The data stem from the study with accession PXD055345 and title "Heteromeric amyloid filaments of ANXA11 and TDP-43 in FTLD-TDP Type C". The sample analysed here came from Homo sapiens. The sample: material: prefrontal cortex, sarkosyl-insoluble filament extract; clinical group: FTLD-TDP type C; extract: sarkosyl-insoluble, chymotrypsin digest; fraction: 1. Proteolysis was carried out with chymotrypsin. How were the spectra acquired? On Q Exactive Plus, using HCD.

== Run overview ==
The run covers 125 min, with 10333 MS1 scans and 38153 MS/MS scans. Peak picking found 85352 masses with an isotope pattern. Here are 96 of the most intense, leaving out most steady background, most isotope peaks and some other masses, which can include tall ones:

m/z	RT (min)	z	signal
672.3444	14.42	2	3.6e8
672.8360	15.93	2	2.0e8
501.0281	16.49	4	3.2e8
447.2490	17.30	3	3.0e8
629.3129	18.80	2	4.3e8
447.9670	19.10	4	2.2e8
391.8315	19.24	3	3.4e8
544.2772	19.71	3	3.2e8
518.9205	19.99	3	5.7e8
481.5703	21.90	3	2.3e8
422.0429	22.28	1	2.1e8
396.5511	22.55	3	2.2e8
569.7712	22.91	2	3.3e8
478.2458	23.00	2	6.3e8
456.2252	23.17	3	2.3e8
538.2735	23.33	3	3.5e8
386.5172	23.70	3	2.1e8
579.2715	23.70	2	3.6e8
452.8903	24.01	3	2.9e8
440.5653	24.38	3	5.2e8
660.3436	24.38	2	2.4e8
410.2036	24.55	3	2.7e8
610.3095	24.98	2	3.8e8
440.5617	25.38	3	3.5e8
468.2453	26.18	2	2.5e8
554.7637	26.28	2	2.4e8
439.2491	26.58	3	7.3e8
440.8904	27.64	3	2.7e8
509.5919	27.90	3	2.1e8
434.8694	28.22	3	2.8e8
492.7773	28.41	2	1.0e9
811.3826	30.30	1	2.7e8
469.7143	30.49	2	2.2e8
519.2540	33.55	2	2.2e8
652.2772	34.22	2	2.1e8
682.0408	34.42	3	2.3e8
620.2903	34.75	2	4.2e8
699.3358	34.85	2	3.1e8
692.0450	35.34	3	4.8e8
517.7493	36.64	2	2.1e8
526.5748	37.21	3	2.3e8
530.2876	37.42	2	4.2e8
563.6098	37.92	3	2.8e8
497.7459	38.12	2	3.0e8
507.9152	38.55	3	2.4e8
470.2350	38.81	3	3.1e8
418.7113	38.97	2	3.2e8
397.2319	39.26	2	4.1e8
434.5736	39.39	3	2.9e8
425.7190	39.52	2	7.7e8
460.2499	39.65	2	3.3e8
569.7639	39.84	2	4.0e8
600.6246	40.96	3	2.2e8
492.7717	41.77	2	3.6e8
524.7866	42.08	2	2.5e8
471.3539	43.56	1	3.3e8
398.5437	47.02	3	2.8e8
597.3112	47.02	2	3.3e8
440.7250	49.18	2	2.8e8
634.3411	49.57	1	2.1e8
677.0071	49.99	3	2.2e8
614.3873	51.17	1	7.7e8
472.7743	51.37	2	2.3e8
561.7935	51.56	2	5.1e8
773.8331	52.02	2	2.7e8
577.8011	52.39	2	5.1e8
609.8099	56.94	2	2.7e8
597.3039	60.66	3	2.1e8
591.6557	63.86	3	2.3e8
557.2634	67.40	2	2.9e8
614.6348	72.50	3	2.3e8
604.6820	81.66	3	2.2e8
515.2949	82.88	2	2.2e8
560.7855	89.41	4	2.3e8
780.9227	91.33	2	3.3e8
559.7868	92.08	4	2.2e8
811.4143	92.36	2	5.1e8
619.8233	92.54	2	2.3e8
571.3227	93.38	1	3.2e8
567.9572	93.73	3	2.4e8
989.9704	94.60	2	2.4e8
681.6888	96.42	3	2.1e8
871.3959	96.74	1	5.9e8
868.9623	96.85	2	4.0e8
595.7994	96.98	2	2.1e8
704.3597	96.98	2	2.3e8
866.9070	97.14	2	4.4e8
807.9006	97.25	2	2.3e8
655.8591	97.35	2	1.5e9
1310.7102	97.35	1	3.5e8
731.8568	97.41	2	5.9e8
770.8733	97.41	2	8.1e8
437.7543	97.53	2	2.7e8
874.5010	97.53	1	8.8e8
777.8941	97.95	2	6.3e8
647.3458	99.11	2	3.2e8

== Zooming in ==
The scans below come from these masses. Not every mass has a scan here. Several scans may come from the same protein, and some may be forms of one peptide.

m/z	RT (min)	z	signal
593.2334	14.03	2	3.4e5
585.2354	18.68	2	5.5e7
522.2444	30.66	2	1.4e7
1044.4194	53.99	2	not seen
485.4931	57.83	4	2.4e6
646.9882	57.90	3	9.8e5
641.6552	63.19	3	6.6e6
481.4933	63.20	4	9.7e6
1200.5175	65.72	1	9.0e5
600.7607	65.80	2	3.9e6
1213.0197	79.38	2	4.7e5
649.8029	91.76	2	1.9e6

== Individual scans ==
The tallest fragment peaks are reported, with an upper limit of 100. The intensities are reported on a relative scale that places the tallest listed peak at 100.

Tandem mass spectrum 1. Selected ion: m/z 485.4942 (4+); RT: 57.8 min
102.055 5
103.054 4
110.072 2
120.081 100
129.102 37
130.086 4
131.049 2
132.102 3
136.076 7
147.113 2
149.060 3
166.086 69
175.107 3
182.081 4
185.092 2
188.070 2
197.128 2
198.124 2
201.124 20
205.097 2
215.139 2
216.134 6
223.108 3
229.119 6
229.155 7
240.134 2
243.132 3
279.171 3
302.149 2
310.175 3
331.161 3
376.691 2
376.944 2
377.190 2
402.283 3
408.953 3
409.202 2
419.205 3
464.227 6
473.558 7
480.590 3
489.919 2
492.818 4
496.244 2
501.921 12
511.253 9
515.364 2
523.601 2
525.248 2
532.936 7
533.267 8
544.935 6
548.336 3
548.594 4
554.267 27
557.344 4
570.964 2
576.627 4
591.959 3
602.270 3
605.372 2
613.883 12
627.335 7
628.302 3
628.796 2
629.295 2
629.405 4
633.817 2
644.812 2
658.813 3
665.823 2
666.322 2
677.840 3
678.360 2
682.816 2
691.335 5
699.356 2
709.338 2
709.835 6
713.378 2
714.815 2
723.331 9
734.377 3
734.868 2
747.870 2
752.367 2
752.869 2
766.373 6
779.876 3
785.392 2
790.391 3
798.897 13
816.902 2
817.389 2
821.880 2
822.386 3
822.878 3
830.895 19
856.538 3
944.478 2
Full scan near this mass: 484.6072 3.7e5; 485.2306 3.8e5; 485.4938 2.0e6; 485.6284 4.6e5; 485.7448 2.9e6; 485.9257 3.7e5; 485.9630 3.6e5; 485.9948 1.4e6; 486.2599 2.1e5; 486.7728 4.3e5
Peak identities:
102.055	imm E
110.072	imm H
120.081	imm F
136.076	imm Y
166.086	y1+
198.124	b2-H2O+
215.139	int. IE-CO
216.134	b2+
243.132	int. IE
279.171	y2+
331.161	b3+
419.205	b10+++
473.558	b11+++
511.253	b12+++
554.267	b13+++
591.959	b14+++
628.302	b10++
709.835	b11++
766.373	b12++
821.880	b13-H2O++
822.386	b13-NH3++
830.895	b13++
Interpretation: SKDKNNM[Oxidation]QHRYIELF (high, 95%)
From: Heterogeneous nuclear ribonucleoprotein H3 (HNRNPH3, P31942)

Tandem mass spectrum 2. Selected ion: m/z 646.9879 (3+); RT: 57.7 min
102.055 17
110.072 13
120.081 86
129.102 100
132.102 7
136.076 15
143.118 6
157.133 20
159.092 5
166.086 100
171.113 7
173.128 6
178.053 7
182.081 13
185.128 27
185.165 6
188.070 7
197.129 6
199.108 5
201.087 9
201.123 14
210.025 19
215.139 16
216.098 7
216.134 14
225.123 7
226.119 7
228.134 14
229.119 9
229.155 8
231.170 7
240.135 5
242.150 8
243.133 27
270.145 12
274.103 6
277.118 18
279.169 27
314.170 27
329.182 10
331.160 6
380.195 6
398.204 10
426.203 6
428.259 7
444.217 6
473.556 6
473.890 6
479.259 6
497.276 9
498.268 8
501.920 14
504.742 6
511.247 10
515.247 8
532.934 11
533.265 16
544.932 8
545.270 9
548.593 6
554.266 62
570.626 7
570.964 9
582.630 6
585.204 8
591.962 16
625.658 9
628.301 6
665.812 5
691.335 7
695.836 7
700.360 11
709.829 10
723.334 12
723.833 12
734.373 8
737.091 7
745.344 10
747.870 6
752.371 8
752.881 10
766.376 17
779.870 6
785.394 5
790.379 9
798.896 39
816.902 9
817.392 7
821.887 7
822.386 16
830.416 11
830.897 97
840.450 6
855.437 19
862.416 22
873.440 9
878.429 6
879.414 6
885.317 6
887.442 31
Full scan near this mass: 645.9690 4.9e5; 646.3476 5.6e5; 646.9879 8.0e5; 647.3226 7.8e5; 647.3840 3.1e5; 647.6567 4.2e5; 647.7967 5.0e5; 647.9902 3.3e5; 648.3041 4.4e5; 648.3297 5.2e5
The same neutral mass as scan 1, at another charge and at about the same time. Shared peaks include scan 1's b2+, b3+, b10++, b11++, b12++, b13++, y1+ and y2+.
Peak identities:
102.055	imm E
110.072	imm H
120.081	imm F
136.076	imm Y
166.086	y1+
199.108	b2-NH3+
216.134	b2+
279.169	y2+
331.160	b3+
625.658	prec-CH4SO+++
628.301	b10++
709.829	b11++
766.376	b12++
821.887	b13-H2O++
822.386	b13-NH3++
830.416	y13-CH4SO++
830.897	b13++
840.450	y6+
862.416	y13++
878.429	b14-H2O++
887.442	b14++
Interpretation: SKDKNNM[Oxidation]QHRYIELF (very high, 98%)
From: Heterogeneous nuclear ribonucleoprotein H3 (HNRNPH3, P31942)

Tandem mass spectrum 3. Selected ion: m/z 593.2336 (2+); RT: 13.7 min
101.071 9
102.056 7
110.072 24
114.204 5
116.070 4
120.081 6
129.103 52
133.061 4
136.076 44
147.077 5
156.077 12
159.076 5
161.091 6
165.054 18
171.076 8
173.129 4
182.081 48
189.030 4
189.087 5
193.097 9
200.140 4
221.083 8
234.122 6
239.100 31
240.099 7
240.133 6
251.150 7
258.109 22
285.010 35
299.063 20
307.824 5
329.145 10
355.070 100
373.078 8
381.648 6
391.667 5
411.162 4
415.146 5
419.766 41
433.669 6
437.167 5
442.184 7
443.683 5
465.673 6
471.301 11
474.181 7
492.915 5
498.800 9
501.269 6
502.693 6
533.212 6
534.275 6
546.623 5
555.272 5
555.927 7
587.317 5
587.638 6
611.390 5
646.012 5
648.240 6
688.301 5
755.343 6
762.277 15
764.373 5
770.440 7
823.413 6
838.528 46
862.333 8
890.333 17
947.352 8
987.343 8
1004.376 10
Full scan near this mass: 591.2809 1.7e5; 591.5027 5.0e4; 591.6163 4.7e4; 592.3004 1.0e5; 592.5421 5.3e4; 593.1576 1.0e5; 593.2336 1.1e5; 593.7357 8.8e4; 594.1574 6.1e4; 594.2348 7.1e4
Peak identities:
101.071	imm Q
136.076	imm Y
182.081	y1+
239.100	y2+
258.109	b5-H2O++
381.648	b7++
437.167	b8-NH3++
465.673	b9-NH3++
474.181	b9++
502.693	b10++
533.212	b5+
648.240	b6+
762.277	b7+
890.333	b8+
947.352	b9+
987.343	b10-NH3+
1004.376	b10+
Interpretation: GRDGM[Oxidation]DNQGGY (very high, 99%)
From: Heterogeneous nuclear ribonucleoprotein H3 (HNRNPH3, P31942)

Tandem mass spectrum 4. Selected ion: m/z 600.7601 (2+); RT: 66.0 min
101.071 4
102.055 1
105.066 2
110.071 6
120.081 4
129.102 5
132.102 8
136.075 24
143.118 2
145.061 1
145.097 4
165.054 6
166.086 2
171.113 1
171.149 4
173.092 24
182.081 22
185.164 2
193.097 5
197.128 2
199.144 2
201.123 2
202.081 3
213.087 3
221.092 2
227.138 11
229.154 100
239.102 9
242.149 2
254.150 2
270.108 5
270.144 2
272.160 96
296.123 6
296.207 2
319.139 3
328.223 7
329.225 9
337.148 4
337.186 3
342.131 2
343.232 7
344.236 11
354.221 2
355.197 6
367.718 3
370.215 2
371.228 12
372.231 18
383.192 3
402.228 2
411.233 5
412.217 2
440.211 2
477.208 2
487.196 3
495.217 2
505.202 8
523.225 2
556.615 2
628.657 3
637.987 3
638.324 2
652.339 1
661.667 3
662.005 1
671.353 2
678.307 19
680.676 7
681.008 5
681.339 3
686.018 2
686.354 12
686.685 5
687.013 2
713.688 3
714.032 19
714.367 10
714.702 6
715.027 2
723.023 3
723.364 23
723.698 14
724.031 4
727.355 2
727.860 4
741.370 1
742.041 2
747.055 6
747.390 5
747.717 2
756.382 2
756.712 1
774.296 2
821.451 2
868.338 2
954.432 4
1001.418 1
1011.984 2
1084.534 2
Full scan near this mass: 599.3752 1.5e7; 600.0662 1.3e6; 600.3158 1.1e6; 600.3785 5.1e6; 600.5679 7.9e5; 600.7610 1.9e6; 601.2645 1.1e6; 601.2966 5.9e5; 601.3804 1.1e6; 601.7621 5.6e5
Peak identities:
136.075	imm Y
145.061	b2+
182.081	y1+
202.081	b3+
221.092	y2-H2O+
239.102	y2+
296.123	y3+
505.202	b6-H2O+
678.307	y7+
774.296	b9-H2O+
Interpretation: SGGYGTPDGLGGY (high, 90%)
From: Heterogeneous nuclear ribonucleoprotein H3 (HNRNPH3, P31942)

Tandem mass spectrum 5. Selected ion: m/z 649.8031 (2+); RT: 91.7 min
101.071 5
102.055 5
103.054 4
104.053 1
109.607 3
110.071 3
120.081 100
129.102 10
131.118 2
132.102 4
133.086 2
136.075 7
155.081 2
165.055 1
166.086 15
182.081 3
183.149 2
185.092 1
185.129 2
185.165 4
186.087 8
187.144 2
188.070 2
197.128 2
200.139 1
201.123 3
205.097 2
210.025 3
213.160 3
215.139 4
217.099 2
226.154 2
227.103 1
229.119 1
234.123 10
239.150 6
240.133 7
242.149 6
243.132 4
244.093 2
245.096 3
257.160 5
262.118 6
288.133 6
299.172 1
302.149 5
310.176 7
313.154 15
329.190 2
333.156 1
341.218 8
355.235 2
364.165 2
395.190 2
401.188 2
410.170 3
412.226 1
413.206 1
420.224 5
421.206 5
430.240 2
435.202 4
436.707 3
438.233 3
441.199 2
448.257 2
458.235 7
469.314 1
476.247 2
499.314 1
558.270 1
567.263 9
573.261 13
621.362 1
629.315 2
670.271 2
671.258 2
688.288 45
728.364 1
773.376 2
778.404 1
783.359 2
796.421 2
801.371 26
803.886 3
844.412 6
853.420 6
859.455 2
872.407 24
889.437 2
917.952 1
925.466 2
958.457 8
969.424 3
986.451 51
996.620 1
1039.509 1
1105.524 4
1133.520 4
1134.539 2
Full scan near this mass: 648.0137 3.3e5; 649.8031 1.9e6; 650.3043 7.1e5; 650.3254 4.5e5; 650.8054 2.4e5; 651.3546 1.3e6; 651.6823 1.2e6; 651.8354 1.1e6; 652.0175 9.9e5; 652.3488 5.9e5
Peak identities:
102.055	imm E
120.081	imm F
166.086	y1+
185.129	int. IA
186.087	int. AN
201.123	int. DI-CO
229.119	int. DI
234.123	int. NF-CO
262.118	int. NF
299.172	int. IAN
313.154	y2+
329.190	b3+
333.156	int. ANF
401.188	b7++
410.170	y3-NH3+
430.240	a4+
436.707	b8++
458.235	b4+
567.263	b10++
573.261	b5+
670.271	b6-H2O+
671.258	b6-NH3+
688.288	b6+
773.376	a7+
783.359	b7-H2O+
801.371	b7+
844.412	a8+
872.407	b8+
958.457	a9+
969.424	b9-NH3+
986.451	b9+
1105.524	a10+
1133.520	b10+
Interpretation: RATEN[Deamidated]DIANFF (very high, 99%)
From: Heterogeneous nuclear ribonucleoprotein H3 (HNRNPH3, P31942)

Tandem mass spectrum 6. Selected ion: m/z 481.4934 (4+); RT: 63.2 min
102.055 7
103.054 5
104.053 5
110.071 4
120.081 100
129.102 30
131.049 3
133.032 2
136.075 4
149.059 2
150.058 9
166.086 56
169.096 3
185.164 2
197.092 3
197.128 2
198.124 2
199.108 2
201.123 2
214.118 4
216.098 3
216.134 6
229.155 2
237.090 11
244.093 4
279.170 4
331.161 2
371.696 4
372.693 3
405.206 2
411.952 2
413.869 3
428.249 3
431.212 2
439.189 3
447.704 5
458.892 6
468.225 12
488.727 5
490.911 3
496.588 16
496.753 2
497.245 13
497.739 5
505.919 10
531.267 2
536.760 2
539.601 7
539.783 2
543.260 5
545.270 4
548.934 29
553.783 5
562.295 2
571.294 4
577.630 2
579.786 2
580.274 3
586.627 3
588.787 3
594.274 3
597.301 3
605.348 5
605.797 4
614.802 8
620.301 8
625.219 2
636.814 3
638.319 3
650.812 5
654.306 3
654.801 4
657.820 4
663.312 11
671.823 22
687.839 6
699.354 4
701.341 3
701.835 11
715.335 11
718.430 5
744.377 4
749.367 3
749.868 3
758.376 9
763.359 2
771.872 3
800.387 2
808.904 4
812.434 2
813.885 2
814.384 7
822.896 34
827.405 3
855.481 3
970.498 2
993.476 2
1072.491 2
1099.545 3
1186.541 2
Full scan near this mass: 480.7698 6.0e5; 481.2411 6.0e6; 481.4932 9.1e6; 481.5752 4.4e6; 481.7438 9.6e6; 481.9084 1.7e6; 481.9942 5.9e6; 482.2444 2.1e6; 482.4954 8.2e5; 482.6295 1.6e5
Against scan 2, this peptide measures about 16.00 Da lighter. Shared peaks include that scan's b2+, b3+, y1+ and y2+. Moved by the same mass, divided by the ion's charge: scan 2's b10++ to 620.301, b11++ to 701.835, b12++ to 758.376, b13++ to 822.896.
Peak identities:
102.055	imm E
104.053	imm M
110.071	imm H
120.081	imm F
136.075	imm Y
166.086	y1+
198.124	b2-H2O+
199.108	b2-NH3+
216.134	b2+
279.170	y2+
331.161	b3+
413.869	b10+++
468.225	b11+++
505.919	b12+++
548.934	b13+++
562.295	int. RYIE
586.627	b14+++
620.301	b10++
701.835	b11++
749.367	b12-H2O++
749.868	b12-NH3++
758.376	b12++
813.885	b13-H2O++
814.384	b13-NH3++
822.896	b13++
Interpretation: SKDKNNMQHRYIELF (very high, 99%)
From: Heterogeneous nuclear ribonucleoprotein H3 (HNRNPH3, P31942)

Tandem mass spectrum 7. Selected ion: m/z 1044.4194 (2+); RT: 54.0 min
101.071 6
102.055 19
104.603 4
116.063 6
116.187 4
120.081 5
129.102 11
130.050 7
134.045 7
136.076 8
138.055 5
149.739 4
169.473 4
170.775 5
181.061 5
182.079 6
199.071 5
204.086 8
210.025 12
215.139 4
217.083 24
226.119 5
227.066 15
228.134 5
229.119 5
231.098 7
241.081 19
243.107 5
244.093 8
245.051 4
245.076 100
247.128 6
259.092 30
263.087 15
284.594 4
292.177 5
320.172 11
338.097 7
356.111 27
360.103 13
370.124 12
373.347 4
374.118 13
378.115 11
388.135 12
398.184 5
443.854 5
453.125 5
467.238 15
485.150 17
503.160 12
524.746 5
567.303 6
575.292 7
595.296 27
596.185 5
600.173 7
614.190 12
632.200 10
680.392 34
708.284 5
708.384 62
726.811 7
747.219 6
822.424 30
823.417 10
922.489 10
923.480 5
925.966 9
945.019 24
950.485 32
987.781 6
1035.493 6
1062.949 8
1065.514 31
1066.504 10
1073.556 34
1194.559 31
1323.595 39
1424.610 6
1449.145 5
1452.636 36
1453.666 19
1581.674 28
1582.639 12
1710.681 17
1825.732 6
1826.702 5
Peak identities:
101.071	imm Q
102.055	imm E
120.081	imm F
134.045	y1+
136.076	imm Y
228.134	int. IN
231.098	int. EE-CO
241.081	int. EE-H2O
243.107	int. NQ
244.093	int. QD
245.076	y2-H2O+
259.092	int. EE
263.087	y2+
292.177	a2+
320.172	b2+
356.111	int. DEE-H2O
360.103	y3-H2O+
370.124	int. EEE-H2O
374.118	int. DEE
378.115	y3+
388.135	int. EEE
467.238	b3+
503.160	int. DEEE
524.746	b8-NH3++
567.303	a4+
595.296	b4+
680.392	a5+
708.384	b5+
726.811	b11++
747.219	y6-H2O+
822.424	b6+
922.489	a7+
950.485	b7+
1065.514	b8+
1194.559	b9+
1323.595	b10+
1452.636	b11+
1581.674	b12+
1825.732	b14+
Interpretation: RYFQINQDEEEEEDED (very high, 99%)
From: Large ribosomal subunit protein eL22 (RPL22, P35268)

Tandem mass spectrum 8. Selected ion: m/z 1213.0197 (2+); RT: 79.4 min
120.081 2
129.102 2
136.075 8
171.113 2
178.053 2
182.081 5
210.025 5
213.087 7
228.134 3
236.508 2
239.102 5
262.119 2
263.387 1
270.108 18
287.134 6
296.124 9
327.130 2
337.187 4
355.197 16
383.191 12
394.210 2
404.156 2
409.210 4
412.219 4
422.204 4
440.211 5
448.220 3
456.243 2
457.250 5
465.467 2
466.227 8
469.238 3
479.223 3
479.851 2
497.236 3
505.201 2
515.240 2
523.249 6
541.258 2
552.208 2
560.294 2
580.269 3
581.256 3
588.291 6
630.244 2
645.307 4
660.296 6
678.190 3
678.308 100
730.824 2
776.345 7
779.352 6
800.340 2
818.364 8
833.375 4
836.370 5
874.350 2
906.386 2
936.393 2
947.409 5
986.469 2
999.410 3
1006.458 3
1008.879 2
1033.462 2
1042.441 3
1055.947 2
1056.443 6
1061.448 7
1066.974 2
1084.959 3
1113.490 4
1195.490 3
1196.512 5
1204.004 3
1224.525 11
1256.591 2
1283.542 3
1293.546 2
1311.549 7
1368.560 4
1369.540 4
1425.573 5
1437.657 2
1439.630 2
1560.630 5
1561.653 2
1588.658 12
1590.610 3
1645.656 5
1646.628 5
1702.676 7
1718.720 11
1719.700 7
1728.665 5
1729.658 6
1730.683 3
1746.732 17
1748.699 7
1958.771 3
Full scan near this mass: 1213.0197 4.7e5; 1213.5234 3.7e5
Peak identities:
136.075	imm Y
171.113	int. GL
182.081	y1+
213.087	int. PD
228.134	int. GLG
239.102	y2+
270.108	int. PDG
296.124	y3+
383.191	int. PDGL
409.210	y4+
440.211	int. PDGLG
457.250	b5+
466.227	y5+
497.236	int. PDGLGG
560.294	a6+
581.256	y6+
588.291	b6+
645.307	b7+
660.296	y7-H2O+
678.308	y7+
776.345	b8+
779.352	y8+
818.364	y9-H2O+
833.375	b9+
836.370	y9+
947.409	b10+
999.410	b21-H2O++
1033.462	a11+
1055.947	b22-H2O++
1056.443	y11+
1061.448	b11+
1084.959	b23-NH3++
1113.490	y12+
1204.004	prec-NH3++
1224.525	b12+
1293.546	b13-H2O+
1311.549	b13+
1368.560	b14+
1425.573	b15+
1588.658	b16+
1645.656	b17+
1718.720	a18+
1746.732	b18+
Interpretation: GSVGRMGMGNNYSGGYGTPDGLGGY at M+1 (very high, 99%)
From: Heterogeneous nuclear ribonucleoprotein H3 (HNRNPH3, P31942)

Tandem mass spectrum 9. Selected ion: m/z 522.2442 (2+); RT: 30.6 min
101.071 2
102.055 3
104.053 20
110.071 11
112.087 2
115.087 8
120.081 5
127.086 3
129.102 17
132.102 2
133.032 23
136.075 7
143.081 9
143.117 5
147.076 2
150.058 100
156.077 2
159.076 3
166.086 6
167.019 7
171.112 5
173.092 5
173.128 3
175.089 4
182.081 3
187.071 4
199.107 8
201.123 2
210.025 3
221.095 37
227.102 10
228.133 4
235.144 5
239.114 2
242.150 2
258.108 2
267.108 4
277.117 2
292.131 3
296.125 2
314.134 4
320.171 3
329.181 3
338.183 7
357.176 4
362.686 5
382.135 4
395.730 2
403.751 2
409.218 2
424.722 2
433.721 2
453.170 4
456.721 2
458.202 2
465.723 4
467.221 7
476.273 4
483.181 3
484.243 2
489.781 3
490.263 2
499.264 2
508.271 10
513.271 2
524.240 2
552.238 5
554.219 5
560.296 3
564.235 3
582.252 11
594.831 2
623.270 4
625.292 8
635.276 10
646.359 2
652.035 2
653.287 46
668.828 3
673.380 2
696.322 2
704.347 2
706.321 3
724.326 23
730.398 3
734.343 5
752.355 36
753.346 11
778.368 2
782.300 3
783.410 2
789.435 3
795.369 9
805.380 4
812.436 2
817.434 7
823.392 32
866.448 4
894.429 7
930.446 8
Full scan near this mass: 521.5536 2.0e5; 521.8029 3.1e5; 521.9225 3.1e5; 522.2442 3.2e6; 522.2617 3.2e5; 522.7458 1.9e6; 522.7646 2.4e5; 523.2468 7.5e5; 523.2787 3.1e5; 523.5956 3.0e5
Peak identities:
102.055	imm E
104.053	imm M
110.071	imm H
115.087	int. AA-CO
143.081	int. AA
143.117	int. AV-CO
150.058	y1+
159.076	int. DA-CO
171.112	int. AV
173.128	a2+
187.071	int. DA
201.123	b2+
221.095	y2+
239.114	int. TH
242.150	int. AVA
267.108	int. HE
292.131	y3+
320.171	b3-H2O+
338.183	b3+
357.176	int. DAVA
382.135	int. HED
453.170	int. HEDA
467.221	b4+
483.181	int. THED
564.235	b5-H2O+
582.252	b5+
625.292	a6+
635.276	b6-H2O+
653.287	b6+
734.343	b7-H2O+
752.355	b7+
805.380	b8-H2O+
823.392	b8+
894.429	b9+
Interpretation: VTHEDAVAAM (very high, 99%)
From: Heterogeneous nuclear ribonucleoprotein H3 (HNRNPH3, P31942)

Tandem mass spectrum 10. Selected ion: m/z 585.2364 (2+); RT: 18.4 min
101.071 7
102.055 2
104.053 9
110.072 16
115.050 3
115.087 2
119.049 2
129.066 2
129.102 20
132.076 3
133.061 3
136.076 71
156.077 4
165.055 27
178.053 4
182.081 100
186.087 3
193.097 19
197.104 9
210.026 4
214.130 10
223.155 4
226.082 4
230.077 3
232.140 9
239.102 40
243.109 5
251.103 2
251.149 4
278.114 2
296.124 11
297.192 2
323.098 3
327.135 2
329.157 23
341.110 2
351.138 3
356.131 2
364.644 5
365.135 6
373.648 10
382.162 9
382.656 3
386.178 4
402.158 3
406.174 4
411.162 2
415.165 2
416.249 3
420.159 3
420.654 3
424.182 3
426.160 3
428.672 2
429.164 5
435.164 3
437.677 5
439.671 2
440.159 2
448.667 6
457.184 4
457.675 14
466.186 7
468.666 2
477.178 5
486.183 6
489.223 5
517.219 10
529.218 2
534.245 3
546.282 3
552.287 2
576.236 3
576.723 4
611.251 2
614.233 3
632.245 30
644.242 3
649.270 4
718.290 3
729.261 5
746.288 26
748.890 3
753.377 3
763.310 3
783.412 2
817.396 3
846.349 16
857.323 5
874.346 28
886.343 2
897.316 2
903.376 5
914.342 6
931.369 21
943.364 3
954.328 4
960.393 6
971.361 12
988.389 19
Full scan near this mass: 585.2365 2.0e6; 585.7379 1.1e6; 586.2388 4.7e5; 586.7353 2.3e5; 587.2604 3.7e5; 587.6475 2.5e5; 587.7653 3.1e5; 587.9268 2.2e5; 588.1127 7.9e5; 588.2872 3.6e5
Relative to scan 3, the neutral mass is about 15.99 Da lighter. The peaks in common include that scan's y1+ and y2+. Moved by the same mass, divided by the ion's charge: scan 3's b5+ to 517.219, b6+ to 632.245, b7+ to 746.288, b7++ to 373.648, b8+ to 874.346.
Peak identities:
101.071	imm Q
104.053	imm M
115.050	int. GG
136.076	imm Y
182.081	y1+
186.087	int. QG
197.104	b2-NH3+
214.130	b2+
230.077	int. DN
239.102	y2+
243.109	int. NQ
278.114	y3-H2O+
296.124	y3+
329.157	b3+
364.644	b7-H2O++
365.135	b7-NH3++
373.648	b7++
386.178	b4+
406.174	y4-H2O+
424.182	y4+
428.672	b8-H2O++
429.164	b8-NH3++
437.677	b8++
457.184	b9-H2O++
457.675	b9-NH3++
466.186	b9++
486.183	b10-NH3++
489.223	a5+
517.219	b5+
576.236	prec-H2O++
576.723	prec-NH3++
614.233	b6-H2O+
632.245	b6+
718.290	a7+
729.261	b7-NH3+
746.288	b7+
846.349	a8+
857.323	b8-NH3+
874.346	b8+
903.376	a9+
914.342	b9-NH3+
931.369	b9+
960.393	a10+
971.361	b10-NH3+
988.389	b10+
Interpretation: GRDGMDNQGGY (very high, 99%)
From: Heterogeneous nuclear ribonucleoprotein H3 (HNRNPH3, P31942)

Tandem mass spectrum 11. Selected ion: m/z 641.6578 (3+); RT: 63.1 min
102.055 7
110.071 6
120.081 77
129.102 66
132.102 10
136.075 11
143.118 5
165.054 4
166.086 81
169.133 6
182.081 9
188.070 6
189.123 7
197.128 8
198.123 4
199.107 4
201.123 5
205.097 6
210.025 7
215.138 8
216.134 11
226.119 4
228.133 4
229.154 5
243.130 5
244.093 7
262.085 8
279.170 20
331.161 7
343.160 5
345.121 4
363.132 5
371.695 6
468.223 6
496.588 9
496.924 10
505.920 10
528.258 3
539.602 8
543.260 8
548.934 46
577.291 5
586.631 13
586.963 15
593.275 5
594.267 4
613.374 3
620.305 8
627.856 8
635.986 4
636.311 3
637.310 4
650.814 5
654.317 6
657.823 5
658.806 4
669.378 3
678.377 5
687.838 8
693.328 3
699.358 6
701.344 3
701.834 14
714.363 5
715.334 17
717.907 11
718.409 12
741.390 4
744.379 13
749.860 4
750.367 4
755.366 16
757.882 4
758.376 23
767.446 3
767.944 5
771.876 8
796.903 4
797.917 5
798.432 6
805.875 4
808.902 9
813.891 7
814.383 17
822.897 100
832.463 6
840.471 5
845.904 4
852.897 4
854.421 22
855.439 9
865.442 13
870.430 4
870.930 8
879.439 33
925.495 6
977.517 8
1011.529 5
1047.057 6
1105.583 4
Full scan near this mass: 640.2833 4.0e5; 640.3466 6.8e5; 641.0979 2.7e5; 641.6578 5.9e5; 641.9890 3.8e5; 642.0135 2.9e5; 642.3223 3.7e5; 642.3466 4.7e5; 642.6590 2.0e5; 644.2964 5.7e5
Same neutral mass as scan 6, in a different charge state and at about the same time. Shared peaks include that scan's b2+, b3+, b10++, b11++, b12++, b13++, y1+ and y2+.
Peak identities:
102.055	imm E
110.071	imm H
120.081	imm F
136.075	imm Y
166.086	y1+
198.123	b2-H2O+
199.107	b2-NH3+
216.134	b2+
279.170	y2+
331.161	b3+
620.305	b10++
693.328	b11-NH3++
701.834	b11++
749.860	b12-NH3++
750.367	b12-NH3++ iso1
758.376	b12++
796.903	y12++
813.891	b13-H2O++
814.383	b13-NH3++
822.897	b13++
845.904	y13-NH3++
854.421	y13++
870.430	b14-H2O++
870.930	b14-NH3++
879.439	b14++
977.517	y7+
1105.583	y8+
Interpretation: SKDKNNMQHRYIELF (very high, 99%)
From: Heterogeneous nuclear ribonucleoprotein H3 (HNRNPH3, P31942)

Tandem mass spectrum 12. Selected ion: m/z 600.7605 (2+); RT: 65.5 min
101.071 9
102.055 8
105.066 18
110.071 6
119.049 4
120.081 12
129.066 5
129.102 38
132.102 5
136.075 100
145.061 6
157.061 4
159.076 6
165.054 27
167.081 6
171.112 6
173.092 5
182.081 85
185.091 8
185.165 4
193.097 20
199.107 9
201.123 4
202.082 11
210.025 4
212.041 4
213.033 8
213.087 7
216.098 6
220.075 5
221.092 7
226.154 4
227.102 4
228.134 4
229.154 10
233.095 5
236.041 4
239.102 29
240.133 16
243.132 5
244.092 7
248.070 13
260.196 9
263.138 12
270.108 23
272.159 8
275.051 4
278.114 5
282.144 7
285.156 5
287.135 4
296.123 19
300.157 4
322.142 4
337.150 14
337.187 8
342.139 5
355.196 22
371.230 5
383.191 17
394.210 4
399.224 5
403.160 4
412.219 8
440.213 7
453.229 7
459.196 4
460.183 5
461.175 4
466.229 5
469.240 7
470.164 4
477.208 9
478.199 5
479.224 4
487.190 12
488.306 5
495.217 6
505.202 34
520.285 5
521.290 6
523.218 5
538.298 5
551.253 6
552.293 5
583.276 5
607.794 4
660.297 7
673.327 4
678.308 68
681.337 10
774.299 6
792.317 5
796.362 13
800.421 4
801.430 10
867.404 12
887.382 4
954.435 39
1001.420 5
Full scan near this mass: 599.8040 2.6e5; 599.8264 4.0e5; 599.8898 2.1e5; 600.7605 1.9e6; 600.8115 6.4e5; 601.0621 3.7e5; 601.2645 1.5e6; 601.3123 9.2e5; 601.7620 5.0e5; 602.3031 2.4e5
The same precursor as scan 4. Shared peaks include scan 4's b2+, b3+, y1+, y2+, y3+ and y7+.
Peak identities:
136.075	imm Y
145.061	b2+
182.081	y1+
202.082	b3+
221.092	y2-H2O+
228.134	int. GLG
239.102	y2+
270.108	int. PDG
278.114	y3-H2O+
285.156	int. GLGG
296.123	y3+
383.191	int. PDGL
440.213	int. PDGLG
466.229	y5+
495.217	a6+
505.202	b6-H2O+
523.218	b6+
660.297	y7-H2O+
678.308	y7+
774.299	b9-H2O+
792.317	b9+
887.382	b10-H2O+
1001.420	b12-H2O+
Interpretation: SGGYGTPDGLGGY (very high, 99%)
From: Heterogeneous nuclear ribonucleoprotein H3 (HNRNPH3, P31942)
Likely also present: SC[Carbamidomethyl]SADEVMRF (2+, m/z 601.25): b2+ 248.070, y3+ 453.229, y4+ 552.293, y5+ 681.337, y6+ 796.362, y7+ 867.404, y8+ 954.435

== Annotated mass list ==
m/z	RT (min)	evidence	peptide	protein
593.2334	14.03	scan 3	GRDGM[Oxidation]DNQGGY	HNRNPH3
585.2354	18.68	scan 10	GRDGMDNQGGY	HNRNPH3
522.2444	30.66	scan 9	VTHEDAVAAM	HNRNPH3
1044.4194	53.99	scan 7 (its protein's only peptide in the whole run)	RYFQINQDEEEEEDED	RPL22 (rests on one peptide)
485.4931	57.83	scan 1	SKDKNNM[Oxidation]QHRYIELF	HNRNPH3
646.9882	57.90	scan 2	SKDKNNM[Oxidation]QHRYIELF	HNRNPH3
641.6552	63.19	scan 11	SKDKNNMQHRYIELF	HNRNPH3
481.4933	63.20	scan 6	SKDKNNMQHRYIELF	HNRNPH3
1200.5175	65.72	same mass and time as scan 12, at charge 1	SGGYGTPDGLGGY	HNRNPH3
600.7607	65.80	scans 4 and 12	SGGYGTPDGLGGY	HNRNPH3
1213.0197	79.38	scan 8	GSVGRMGMGNNYSGGYGTPDGLGGY at M+1	HNRNPH3
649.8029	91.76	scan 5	RATEN[Deamidated]DIANFF	HNRNPH3

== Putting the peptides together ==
- Scans 1, 2, 3, 4, 5, 6, 8, 9, 10, 11 and 12: 6 peptides of Heterogeneous nuclear ribonucleoprotein H3 (HNRNPH3, P31942). These scans cover residues 205-215, 242-266 and 286-321 of its 346 residues.